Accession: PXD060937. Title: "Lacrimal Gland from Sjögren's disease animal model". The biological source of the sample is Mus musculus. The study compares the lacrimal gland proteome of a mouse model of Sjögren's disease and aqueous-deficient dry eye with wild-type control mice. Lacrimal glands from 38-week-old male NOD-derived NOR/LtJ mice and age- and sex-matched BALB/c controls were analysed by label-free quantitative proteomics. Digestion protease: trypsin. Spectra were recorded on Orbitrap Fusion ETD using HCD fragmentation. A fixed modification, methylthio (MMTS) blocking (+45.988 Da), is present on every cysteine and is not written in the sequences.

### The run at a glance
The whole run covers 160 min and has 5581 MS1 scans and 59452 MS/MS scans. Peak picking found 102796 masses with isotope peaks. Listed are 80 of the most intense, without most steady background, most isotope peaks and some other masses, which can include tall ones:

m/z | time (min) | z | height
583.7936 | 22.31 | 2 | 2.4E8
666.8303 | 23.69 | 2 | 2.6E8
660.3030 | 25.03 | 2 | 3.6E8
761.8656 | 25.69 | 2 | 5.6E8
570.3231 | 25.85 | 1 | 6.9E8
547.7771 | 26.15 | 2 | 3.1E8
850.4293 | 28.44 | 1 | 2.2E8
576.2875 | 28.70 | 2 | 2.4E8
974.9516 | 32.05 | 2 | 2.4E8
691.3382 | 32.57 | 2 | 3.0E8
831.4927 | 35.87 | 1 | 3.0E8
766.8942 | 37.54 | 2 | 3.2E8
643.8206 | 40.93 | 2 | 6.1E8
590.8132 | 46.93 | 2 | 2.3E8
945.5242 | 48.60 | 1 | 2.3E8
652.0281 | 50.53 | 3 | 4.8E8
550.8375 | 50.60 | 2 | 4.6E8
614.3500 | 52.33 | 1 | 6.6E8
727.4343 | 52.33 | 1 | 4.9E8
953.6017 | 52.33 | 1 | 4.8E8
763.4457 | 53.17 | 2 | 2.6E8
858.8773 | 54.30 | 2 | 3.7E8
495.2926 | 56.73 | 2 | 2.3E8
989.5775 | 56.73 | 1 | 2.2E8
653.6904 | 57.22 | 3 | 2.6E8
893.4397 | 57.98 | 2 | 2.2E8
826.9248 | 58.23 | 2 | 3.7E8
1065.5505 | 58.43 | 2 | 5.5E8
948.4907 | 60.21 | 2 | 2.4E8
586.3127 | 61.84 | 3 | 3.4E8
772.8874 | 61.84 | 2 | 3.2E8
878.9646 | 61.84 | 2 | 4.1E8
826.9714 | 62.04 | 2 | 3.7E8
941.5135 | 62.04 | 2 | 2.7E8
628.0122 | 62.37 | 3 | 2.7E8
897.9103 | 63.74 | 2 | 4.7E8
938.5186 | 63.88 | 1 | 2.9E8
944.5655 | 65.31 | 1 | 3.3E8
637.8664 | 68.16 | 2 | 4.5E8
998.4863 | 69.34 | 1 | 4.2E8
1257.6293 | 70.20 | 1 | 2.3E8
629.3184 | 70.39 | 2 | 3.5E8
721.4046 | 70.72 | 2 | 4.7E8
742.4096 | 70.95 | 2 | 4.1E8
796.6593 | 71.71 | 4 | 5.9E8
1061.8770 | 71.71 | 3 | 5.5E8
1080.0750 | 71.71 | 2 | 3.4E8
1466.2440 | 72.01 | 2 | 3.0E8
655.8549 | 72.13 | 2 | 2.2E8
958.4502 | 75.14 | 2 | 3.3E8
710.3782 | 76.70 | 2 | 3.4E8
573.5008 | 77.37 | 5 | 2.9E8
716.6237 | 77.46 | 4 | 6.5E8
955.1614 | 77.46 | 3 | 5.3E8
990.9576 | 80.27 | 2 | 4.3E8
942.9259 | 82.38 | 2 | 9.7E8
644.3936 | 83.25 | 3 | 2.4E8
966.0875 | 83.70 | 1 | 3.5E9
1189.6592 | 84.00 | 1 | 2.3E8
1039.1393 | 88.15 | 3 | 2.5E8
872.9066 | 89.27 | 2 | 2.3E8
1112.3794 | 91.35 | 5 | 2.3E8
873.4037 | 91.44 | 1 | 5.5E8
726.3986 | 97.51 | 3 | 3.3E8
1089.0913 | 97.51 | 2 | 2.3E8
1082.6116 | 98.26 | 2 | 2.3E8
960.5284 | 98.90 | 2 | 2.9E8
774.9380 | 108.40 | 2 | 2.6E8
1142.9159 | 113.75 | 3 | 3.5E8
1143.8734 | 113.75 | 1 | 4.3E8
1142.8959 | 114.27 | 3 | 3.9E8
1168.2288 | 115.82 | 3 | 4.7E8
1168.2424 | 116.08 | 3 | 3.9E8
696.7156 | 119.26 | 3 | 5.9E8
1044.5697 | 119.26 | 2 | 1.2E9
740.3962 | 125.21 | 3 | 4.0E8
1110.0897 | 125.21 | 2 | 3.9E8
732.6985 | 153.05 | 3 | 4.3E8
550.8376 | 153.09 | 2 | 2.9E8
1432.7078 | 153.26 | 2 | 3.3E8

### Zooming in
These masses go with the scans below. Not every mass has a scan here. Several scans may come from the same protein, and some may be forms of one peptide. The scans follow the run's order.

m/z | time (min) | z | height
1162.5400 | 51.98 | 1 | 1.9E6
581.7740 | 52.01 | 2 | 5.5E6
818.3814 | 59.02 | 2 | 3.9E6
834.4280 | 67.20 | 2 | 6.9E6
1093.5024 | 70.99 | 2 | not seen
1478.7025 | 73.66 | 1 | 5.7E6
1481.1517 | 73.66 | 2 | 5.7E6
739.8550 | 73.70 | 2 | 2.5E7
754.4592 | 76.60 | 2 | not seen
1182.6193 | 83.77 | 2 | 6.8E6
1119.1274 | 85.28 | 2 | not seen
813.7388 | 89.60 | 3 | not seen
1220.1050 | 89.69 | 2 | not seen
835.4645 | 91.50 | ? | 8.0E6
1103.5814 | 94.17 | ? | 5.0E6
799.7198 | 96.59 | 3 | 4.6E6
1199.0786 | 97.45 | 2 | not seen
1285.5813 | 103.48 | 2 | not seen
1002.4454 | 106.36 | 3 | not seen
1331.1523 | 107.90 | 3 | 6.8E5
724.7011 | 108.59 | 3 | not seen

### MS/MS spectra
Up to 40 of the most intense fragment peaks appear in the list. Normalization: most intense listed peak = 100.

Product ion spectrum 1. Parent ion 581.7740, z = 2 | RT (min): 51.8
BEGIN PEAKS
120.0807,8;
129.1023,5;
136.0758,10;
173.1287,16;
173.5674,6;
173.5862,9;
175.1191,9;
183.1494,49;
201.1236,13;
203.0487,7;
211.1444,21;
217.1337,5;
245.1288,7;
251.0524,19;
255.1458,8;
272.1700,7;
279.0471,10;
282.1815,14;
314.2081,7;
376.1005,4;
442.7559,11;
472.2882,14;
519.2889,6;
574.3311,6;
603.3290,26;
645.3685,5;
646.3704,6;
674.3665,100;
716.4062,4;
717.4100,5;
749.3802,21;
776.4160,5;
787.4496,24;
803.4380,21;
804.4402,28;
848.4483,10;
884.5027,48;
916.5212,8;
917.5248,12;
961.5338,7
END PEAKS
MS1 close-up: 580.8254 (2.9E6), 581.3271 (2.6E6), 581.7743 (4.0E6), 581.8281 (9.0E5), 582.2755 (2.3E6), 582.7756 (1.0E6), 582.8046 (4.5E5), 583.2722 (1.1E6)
Hits:
#1 CEPIAMTVPR (prob. 99%)
Labelled peaks: 173.1287 (int TV-CO) | 175.1191 (y1) | 183.1494 (int PI-CO) | 201.1236 (int TV) | 211.1444 (int PI) | 251.0524 (a2) | 255.1458 (y2-NH3) | 272.1700 (y2) | 279.0471 (b2) | 282.1815 (int PIA) | 376.1005 (b3) | 442.7559 (y8++) | 472.2882 (y4) | 603.3290 (y5) | 674.3665 (y6) | 787.4496 (y7) | 884.5027 (y8)

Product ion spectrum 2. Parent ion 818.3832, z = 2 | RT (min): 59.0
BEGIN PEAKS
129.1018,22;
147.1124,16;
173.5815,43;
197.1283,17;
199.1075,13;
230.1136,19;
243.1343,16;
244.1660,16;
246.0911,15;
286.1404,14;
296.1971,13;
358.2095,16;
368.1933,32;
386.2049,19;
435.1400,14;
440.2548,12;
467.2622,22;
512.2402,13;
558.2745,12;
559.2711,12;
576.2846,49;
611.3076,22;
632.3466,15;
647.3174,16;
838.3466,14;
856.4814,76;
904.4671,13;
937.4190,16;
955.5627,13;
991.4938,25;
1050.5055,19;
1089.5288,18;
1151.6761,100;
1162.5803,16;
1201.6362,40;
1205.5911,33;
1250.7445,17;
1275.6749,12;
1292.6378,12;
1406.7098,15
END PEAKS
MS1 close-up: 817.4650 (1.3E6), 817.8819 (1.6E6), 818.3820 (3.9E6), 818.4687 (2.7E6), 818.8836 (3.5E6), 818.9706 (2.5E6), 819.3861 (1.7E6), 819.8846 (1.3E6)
Hits:
#1 TPCSPLSGSLAPSNMK (prob. 90%)
Labelled peaks: 129.1018 (y1-H2O) | 147.1124 (y1) | 199.1075 (b2) | 435.1400 (b4) | 558.2745 (y5-H2O) | 576.2846 (y5) | 647.3174 (y6) | 904.4671 (y9) | 991.4938 (y10) | 1201.6362 (y12)
Probable second peptide in the scan: GTAGVVPVVPGEVEVVK, charge 2, m/z 818.47; its peaks: 230.1136 (b3) | 386.2049 (b5) | 856.4814 (y8) | 1151.6761 (y11) | 1250.7445 (y12)

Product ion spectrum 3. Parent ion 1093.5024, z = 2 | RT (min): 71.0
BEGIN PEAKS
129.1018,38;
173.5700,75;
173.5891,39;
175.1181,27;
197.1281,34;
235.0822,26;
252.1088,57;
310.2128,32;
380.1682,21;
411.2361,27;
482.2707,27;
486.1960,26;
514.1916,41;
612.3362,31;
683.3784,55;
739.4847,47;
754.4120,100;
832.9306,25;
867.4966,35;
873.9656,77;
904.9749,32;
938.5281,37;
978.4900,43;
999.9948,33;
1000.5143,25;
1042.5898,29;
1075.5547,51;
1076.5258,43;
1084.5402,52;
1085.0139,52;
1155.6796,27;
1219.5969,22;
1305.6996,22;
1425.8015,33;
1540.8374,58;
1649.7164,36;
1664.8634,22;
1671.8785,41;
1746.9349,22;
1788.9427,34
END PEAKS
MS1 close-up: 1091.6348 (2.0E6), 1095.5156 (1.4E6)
Hits:
#1 NHQEEDLTEFLCANHVLK (prob. 60%)
Labelled peaks: 129.1018 (y1-H2O) | 235.0822 (b2-NH3) | 252.1088 (b2) | 380.1682 (b3) | 1219.5969 (y10)

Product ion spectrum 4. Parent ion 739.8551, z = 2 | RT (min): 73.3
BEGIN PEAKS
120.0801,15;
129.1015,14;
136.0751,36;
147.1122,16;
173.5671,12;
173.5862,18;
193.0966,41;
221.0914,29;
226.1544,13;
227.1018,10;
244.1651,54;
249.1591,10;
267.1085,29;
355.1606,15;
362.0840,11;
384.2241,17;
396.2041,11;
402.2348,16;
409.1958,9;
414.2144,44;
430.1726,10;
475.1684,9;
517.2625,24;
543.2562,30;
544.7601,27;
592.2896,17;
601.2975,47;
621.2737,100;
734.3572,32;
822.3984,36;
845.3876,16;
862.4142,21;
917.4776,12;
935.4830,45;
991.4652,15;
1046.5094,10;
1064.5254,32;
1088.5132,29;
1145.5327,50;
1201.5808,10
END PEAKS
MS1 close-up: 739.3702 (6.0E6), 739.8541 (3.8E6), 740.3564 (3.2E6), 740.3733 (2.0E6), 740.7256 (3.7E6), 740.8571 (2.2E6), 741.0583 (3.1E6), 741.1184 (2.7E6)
Hits:
#1 GYLGPEQLPDCLK (prob. 99%)
Labelled peaks: 129.1015 (y1-H2O) | 136.0751 (Imm-Y) | 147.1122 (y1) | 193.0966 (a2) | 221.0914 (b2) | 227.1018 (int PE) | 355.1606 (int PEQ) | 362.0840 (int PDC) | 409.1958 (y3) | 475.1684 (int LPDC) | 544.7601 (y9++) | 621.2737 (y5) | 734.3572 (y6) | 845.3876 (y7-NH3) | 862.4142 (y7) | 991.4652 (y8) | 1088.5132 (y9) | 1145.5327 (y10)

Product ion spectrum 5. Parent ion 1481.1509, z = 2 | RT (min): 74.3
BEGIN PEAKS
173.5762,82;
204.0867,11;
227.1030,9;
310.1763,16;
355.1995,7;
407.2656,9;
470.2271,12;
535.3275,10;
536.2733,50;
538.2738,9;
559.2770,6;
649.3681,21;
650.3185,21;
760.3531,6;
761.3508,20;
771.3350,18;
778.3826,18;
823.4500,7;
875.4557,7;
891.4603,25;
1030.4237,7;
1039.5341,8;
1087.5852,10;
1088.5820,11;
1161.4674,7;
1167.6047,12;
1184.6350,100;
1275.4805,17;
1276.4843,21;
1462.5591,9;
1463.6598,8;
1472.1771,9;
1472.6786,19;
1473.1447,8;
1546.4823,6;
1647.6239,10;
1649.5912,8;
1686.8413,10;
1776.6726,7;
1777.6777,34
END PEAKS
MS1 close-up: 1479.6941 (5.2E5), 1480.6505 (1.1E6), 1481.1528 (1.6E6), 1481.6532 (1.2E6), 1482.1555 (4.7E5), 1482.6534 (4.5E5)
Hits: no confident match
A peptide near this m/z would explain some peaks: KPEDWDEEMDGEWEPPVIQNPEYK, charge 2, m/z 1480.65; its peaks: 310.1763 (y2) | 355.1995 (b3) | 470.2271 (b4) | 536.2733 (y4) | 650.3185 (y5) | 771.3350 (b6) | 891.4603 (y7) | 1087.5852 (y9) | 1184.6350 (y10) | 1275.4805 (b10) | 1647.6239 (b13) | 1776.6726 (b14)

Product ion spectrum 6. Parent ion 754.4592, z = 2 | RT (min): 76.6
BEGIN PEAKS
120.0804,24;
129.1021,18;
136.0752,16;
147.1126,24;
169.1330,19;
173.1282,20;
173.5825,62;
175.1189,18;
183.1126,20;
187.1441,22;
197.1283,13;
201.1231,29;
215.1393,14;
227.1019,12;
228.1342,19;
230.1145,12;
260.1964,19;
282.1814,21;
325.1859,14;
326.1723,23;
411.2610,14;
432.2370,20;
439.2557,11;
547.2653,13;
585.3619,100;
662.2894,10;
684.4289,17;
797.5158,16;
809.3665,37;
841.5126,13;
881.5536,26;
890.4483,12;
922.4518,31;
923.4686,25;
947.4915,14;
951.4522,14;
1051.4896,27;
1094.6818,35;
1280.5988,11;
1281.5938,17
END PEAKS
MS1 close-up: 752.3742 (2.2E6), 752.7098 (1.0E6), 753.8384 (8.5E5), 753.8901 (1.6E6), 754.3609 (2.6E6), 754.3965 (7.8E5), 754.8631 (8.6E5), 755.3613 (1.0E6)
Hits:
#1 VTVNPSLLVPLDLK (prob. 99%)
Labelled peaks: 129.1021 (y1-H2O) | 147.1126 (y1) | 173.1282 (a2) | 183.1126 (b2-H2O) | 201.1231 (b2) | 260.1964 (y2) | 282.1814 (b3-H2O) | 326.1723 (int PLD) | 411.2610 (int PSLL) | 439.2557 (int PLDL) | 585.3619 (y5) | 684.4289 (y6) | 797.5158 (y7) | 1094.6818 (y10)
Probable second peptide in the scan: LNTQEIFDDWAR, charge 2, m/z 754.36; its peaks: 175.1189 (y1) | 228.1342 (b2) | 432.2370 (y3) | 547.2653 (y4) | 662.2894 (y5) | 1051.4896 (y8) | 1280.5988 (y10)

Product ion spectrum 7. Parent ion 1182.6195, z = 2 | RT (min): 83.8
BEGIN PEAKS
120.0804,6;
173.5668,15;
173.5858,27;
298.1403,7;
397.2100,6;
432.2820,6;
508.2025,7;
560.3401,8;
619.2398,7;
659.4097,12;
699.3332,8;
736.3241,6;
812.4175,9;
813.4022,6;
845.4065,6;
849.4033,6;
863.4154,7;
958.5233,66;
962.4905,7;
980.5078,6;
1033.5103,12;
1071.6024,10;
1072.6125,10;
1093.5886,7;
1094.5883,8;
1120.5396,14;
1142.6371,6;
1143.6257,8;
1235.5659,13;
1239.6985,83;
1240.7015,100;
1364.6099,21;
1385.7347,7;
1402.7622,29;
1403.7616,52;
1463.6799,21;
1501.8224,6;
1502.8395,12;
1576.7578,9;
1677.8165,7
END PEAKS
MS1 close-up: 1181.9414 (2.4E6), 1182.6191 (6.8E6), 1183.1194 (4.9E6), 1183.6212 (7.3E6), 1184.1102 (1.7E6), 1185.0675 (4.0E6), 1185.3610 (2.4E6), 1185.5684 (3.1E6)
Hits:
#1 LLSSAFDEVYPALPSDVQTAIK (prob. 90%)
Labelled peaks: 120.0804 (Imm-F) | 432.2820 (y4) | 560.3401 (y5) | 659.4097 (y6) | 845.4065 (b8-H2O) | 863.4154 (b8) | 958.5233 (y9) | 962.4905 (b9) | 1071.6024 (y10) | 1072.6125 (y10 M+1) | 1142.6371 (y11) | 1239.6985 (y12) | 1240.7015 (y12 M+1) | 1385.7347 (y13-NH3) | 1402.7622 (y13) | 1501.8224 (y14)

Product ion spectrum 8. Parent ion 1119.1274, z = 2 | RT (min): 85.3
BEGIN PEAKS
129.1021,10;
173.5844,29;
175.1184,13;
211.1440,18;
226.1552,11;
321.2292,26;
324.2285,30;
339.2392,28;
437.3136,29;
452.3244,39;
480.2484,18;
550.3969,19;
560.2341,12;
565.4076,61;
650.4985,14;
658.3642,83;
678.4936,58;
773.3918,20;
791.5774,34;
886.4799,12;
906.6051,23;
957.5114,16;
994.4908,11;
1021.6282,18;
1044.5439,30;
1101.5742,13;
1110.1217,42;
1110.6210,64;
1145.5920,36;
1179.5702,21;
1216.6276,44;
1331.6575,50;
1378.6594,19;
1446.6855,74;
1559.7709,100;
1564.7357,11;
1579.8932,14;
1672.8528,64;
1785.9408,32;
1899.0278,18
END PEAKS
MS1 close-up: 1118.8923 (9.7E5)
Hits:
#1 KPLLLILDDATSALDAGNQLR (prob. 99%)
Labelled peaks: 175.1184 (y1) | 226.1552 (b2) | 321.2292 (b3-H2O) | 324.2285 (int PLL) | 339.2392 (b3) | 437.3136 (int PLLL) | 452.3244 (b4) | 550.3969 (int PLLLI) | 565.4076 (b5) | 650.4985 (a6) | 658.3642 (y6) | 678.4936 (b6) | 773.3918 (y7) | 791.5774 (b7) | 886.4799 (y8) | 906.6051 (b8) | 957.5114 (y9) | 1021.6282 (b9) | 1044.5439 (y10) | 1110.1217 (precursor-H2O++) | 1110.6210 (precursor-NH3++) | 1145.5920 (y11) | 1216.6276 (y12) | 1331.6575 (y13) | 1446.6855 (y14) | 1559.7709 (y15) | 1579.8932 (b15) | 1672.8528 (y16) | 1785.9408 (y17) | 1899.0278 (y18)
Probable second peptide in the scan: LPDFAEWAQGQGDASAIAFDK, charge 2, m/z 1119.03; its peaks: 211.1440 (b2) | 480.2484 (y4) | 994.4908 (y10) | 1179.5702 (y12) | 1378.6594 (y14) | 1564.7357 (y15)

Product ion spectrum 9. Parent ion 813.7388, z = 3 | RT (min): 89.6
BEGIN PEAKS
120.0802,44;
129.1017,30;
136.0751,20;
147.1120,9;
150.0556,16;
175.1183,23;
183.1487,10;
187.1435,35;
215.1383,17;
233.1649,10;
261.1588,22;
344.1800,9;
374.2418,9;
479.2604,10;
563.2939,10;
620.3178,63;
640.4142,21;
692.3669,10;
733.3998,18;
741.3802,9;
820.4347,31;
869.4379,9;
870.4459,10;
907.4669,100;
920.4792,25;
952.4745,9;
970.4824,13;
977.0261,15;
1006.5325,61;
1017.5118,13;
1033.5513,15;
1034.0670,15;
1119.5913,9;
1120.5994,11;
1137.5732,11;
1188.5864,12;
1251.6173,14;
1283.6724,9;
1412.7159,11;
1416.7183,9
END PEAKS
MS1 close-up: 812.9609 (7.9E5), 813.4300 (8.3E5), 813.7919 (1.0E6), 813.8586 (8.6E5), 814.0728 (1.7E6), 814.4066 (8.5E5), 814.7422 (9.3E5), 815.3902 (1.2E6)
Hits:
#1 GSEKPLEQTFANMVSSLGSGMIR (prob. 99%)
Labelled peaks: 120.0802 (Imm-F) | 175.1183 (y1) | 563.2939 (y5) | 620.3178 (y6) | 733.3998 (y7) | 741.3802 (b7) | 820.4347 (y8) | 869.4379 (b8) | 870.4459 (b8 M+1) | 907.4669 (y9) | 952.4745 (b9-H2O) | 970.4824 (b9) | 1006.5325 (y10) | 1137.5732 (y11) | 1188.5864 (b11) | 1251.6173 (y12)

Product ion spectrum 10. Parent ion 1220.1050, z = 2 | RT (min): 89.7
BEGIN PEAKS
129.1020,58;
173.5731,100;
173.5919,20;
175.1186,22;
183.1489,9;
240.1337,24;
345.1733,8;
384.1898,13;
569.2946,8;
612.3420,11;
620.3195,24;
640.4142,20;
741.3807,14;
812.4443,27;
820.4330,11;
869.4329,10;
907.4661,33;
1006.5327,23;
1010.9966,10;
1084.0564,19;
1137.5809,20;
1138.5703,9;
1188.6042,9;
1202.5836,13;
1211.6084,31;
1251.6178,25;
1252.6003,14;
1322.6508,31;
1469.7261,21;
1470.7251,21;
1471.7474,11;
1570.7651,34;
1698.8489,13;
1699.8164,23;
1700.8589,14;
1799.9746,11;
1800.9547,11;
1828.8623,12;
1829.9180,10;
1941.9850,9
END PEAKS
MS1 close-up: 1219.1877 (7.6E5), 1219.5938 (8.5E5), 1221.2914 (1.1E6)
The same neutral mass as scan 9, at another charge and at about the same time. Shared peaks include that scan's b11, y1, y6, y8, y9, y10, y11 and y12.
Hits:
#1 GSEKPLEQTFANMVSSLGSGMIR (prob. 99%)
Labelled peaks: 175.1186 (y1) | 384.1898 (b4-H2O) | 569.2946 (y11++) | 612.3420 (b6) | 620.3195 (y6) | 741.3807 (b7) | 820.4330 (y8) | 869.4329 (b8) | 907.4661 (y9) | 1006.5327 (y10) | 1010.9966 (b20++) | 1137.5809 (y11) | 1188.6042 (b11) | 1211.6084 (precursor-NH3++) | 1251.6178 (y12) | 1322.6508 (y13) | 1469.7261 (y14) | 1470.7251 (y14 M+1) | 1570.7651 (y15) | 1698.8489 (y16)

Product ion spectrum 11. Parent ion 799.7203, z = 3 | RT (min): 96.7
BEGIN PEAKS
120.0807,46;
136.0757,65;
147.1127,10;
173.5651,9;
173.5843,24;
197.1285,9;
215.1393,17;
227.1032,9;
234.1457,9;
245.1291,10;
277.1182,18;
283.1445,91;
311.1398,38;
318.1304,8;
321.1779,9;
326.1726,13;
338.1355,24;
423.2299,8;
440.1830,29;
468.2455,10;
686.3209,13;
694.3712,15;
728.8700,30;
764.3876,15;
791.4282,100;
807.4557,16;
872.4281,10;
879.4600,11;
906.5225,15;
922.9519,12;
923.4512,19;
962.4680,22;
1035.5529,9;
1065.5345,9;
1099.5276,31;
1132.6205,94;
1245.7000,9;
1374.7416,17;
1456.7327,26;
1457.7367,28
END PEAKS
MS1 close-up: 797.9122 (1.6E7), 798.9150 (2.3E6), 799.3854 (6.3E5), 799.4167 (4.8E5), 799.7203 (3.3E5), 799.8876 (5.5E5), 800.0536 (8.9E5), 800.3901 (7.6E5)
Hits:
#1 YFEITSEAPFLHYLSMFSSK (prob. 99%)
Labelled peaks: 120.0807 (Imm-F) | 136.0757 (Imm-Y) | 147.1127 (y1) | 197.1285 (int IT-H2O) | 215.1393 (int IT) | 234.1457 (y2) | 245.1291 (int PF) | 277.1182 (int FE) | 283.1445 (a2) | 311.1398 (b2) | 318.1304 (int TSE) | 321.1779 (y3) | 440.1830 (b3) | 468.2455 (y4) | 686.3209 (y6) | 728.8700 (y12++) | 764.3876 (y13++) | 872.4281 (y15++) | 922.9519 (y16++) | 923.4512 (y16++ M+1) | 962.4680 (y8) | 1099.5276 (y9) | 1456.7327 (y12) | 1457.7367 (y12 M+1)

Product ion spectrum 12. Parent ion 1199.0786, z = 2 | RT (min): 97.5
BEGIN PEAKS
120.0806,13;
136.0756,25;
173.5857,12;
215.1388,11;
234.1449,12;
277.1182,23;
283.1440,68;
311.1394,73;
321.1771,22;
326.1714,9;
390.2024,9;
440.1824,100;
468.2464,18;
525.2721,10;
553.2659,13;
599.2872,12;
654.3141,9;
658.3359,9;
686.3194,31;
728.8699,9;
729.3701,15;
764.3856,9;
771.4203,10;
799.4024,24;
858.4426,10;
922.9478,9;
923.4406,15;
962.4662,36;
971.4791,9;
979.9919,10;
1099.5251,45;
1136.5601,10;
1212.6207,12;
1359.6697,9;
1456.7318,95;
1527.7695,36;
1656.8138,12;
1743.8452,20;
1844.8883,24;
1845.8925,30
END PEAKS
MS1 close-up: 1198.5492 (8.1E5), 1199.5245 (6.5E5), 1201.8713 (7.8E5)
The same neutral mass as scan 11, in a different charge state. Shared peaks include that scan's y4, y6, y8, y9, y12, y12++, y13++ and y16++.
Hits:
#1 YFEITSEAPFLHYLSMFSSK (prob. 99%)
Labelled peaks: 120.0806 (Imm-F) | 136.0756 (Imm-Y) | 215.1388 (int IT) | 234.1449 (y2) | 277.1182 (int FE) | 283.1440 (a2) | 311.1394 (b2) | 321.1771 (y3) | 390.2024 (int FEI) | 440.1824 (b3) | 468.2464 (y4) | 525.2721 (a4) | 553.2659 (b4) | 599.2872 (y5) | 654.3141 (b5) | 658.3359 (int PFLHY) | 686.3194 (y6) | 728.8699 (y12++) | 729.3701 (y12++ M+1) | 764.3856 (y13++) | 771.4203 (int PFLHYL) | 799.4024 (y7) | 922.9478 (y16++) | 962.4662 (y8) | 1099.5251 (y9) | 1212.6207 (y10) | 1359.6697 (y11) | 1456.7318 (y12) | 1527.7695 (y13) | 1656.8138 (y14) | 1743.8452 (y15) | 1844.8883 (y16) | 1845.8925 (y16 M+1)

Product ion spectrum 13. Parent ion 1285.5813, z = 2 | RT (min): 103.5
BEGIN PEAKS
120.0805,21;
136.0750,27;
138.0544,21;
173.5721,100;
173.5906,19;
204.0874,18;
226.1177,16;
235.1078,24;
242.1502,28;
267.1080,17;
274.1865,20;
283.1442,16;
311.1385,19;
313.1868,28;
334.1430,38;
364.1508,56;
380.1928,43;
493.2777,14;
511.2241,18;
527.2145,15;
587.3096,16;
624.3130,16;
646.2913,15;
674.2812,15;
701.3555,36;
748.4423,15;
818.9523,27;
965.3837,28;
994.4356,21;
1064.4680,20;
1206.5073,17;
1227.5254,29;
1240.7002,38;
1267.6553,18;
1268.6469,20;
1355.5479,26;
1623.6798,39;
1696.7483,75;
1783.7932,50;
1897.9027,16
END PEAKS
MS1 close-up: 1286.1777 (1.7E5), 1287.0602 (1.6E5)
Hits:
#1 YAEYFISPMLQYVCDNSPEVR (prob. 90%)
Labelled peaks: 120.0805 (Imm-F) | 136.0750 (Imm-Y) | 235.1078 (b2) | 242.1502 (int LQ) | 274.1865 (y2) | 283.1442 (int YF-CO) | 311.1385 (int YF) | 364.1508 (b3) | 527.2145 (b4) | 587.3096 (y5) | 646.2913 (a5) | 674.2812 (b5) | 701.3555 (y6) | 965.3837 (y8) | 1064.4680 (y9) | 1227.5254 (y10) | 1355.5479 (y11) | 1696.7483 (y14) | 1783.7932 (y15)

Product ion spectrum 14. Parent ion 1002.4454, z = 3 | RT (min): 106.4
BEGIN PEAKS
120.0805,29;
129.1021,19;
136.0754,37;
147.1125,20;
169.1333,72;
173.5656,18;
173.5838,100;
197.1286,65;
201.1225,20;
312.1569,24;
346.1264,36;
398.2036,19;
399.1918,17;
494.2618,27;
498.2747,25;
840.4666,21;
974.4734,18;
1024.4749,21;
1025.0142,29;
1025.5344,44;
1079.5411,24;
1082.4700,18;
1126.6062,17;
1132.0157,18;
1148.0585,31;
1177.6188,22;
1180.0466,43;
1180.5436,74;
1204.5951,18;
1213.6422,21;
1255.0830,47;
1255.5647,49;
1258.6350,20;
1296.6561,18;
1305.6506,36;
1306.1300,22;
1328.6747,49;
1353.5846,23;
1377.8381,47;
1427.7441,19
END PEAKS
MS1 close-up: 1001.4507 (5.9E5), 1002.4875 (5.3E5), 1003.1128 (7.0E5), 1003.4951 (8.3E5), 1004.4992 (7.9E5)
Hits:
#1 DSVPVCPVDASGCFTEEVTHFVGQYVK (prob. 60%)
Labelled peaks: 120.0805 (Imm-F) | 129.1021 (y1-H2O) | 136.0754 (Imm-Y) | 147.1125 (y1) | 399.1918 (b4) | 840.4666 (y7) | 1024.4749 (y18++) | 1177.6188 (y10) | 1180.0466 (y21++) | 1180.5436 (y21++ M+1)

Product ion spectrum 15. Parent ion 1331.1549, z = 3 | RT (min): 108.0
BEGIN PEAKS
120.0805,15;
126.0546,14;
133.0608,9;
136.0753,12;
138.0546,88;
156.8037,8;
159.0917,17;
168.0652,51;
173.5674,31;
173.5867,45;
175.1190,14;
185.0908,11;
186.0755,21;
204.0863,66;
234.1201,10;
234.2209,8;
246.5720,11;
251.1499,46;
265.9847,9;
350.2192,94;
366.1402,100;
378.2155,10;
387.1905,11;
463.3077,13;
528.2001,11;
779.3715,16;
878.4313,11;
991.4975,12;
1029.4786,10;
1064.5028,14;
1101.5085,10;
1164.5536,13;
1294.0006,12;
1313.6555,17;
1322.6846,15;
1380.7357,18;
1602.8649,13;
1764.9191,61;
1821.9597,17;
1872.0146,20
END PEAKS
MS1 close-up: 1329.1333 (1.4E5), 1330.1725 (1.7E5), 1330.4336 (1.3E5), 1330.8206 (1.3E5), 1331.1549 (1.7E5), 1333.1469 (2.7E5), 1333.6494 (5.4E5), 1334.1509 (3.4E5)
Hits: no peptide assigned

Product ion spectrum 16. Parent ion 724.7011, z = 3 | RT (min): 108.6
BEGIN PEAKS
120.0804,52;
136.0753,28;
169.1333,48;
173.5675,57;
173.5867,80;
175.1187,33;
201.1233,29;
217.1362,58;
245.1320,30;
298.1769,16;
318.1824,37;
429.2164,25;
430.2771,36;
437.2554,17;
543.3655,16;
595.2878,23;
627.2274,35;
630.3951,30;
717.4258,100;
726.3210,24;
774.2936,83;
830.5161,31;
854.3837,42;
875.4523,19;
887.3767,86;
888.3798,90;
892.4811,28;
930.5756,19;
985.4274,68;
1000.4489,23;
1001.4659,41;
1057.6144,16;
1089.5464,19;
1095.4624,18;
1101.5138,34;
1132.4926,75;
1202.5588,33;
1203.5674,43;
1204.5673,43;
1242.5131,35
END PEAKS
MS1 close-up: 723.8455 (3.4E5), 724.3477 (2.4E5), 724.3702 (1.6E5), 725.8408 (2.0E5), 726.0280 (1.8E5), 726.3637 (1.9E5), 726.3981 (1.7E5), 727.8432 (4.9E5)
Hits:
#1 ECEQILHDVEVLSSLALAR at M+1 (prob. 90%)
Labelled peaks: 175.1187 (y1) | 430.2771 (y4) | 543.3655 (y5) | 630.3951 (y6) | 717.4258 (y7) | 830.5161 (y8) | 1095.4624 (b9-H2O) | 1242.5131 (b10)

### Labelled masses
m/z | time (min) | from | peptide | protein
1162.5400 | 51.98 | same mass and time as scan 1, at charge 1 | CEPIAMTVPR | Coro1a
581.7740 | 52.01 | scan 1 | CEPIAMTVPR | Coro1a
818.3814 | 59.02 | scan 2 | TPCSPLSGSLAPSNMK | Tap1
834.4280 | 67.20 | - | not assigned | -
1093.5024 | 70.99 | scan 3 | NHQEEDLTEFLCANHVLK (uncertain) | Cnpy3, if the peptide is right
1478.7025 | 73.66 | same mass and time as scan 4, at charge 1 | GYLGPEQLPDCLK | Mdh2
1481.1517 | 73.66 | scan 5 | not assigned | -
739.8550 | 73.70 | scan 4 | GYLGPEQLPDCLK | Mdh2
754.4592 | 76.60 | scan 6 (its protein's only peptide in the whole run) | VTVNPSLLVPLDLK | Krt80 (or a close relative), a contaminant (rests on one peptide)
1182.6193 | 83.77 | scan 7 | LLSSAFDEVYPALPSDVQTAIK | Ipo5
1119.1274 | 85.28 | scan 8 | KPLLLILDDATSALDAGNQLR | Tap1
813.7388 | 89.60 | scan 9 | GSEKPLEQTFANMVSSLGSGMIR | Sacm1l
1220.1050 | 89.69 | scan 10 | GSEKPLEQTFANMVSSLGSGMIR | Sacm1l
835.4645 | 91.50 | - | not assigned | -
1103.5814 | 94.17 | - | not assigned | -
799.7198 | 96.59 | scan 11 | YFEITSEAPFLHYLSMFSSK | Coro1a
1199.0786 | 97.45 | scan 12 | YFEITSEAPFLHYLSMFSSK | Coro1a
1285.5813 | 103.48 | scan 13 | YAEYFISPMLQYVCDNSPEVR | Ipo5
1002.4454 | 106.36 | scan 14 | DSVPVCPVDASGCFTEEVTHFVGQYVK (uncertain) | Iars1, if the peptide is right
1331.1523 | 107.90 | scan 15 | not assigned | -
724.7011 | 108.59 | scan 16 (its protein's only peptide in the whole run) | ECEQILHDVEVLSSLALAR at M+1 | Man2c1 (rests on one peptide)

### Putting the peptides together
- Scans 1, 11 and 12: 2 peptides of Coronin-1A (Coro1a, O89053). These scans cover residues 294-313 and 345-354 of its 461 residues.
- Scans 2 and 8: 2 peptides of Antigen peptide transporter 1 (Tap1, P21958). These scans cover residues 461-476 and 636-656 of its 724 residues.
- Scans 7 and 13: 2 peptides of Importin-5 (Ipo5, Q8BKC5). These scans cover residues 69-90 and 902-922 of its 1097 residues.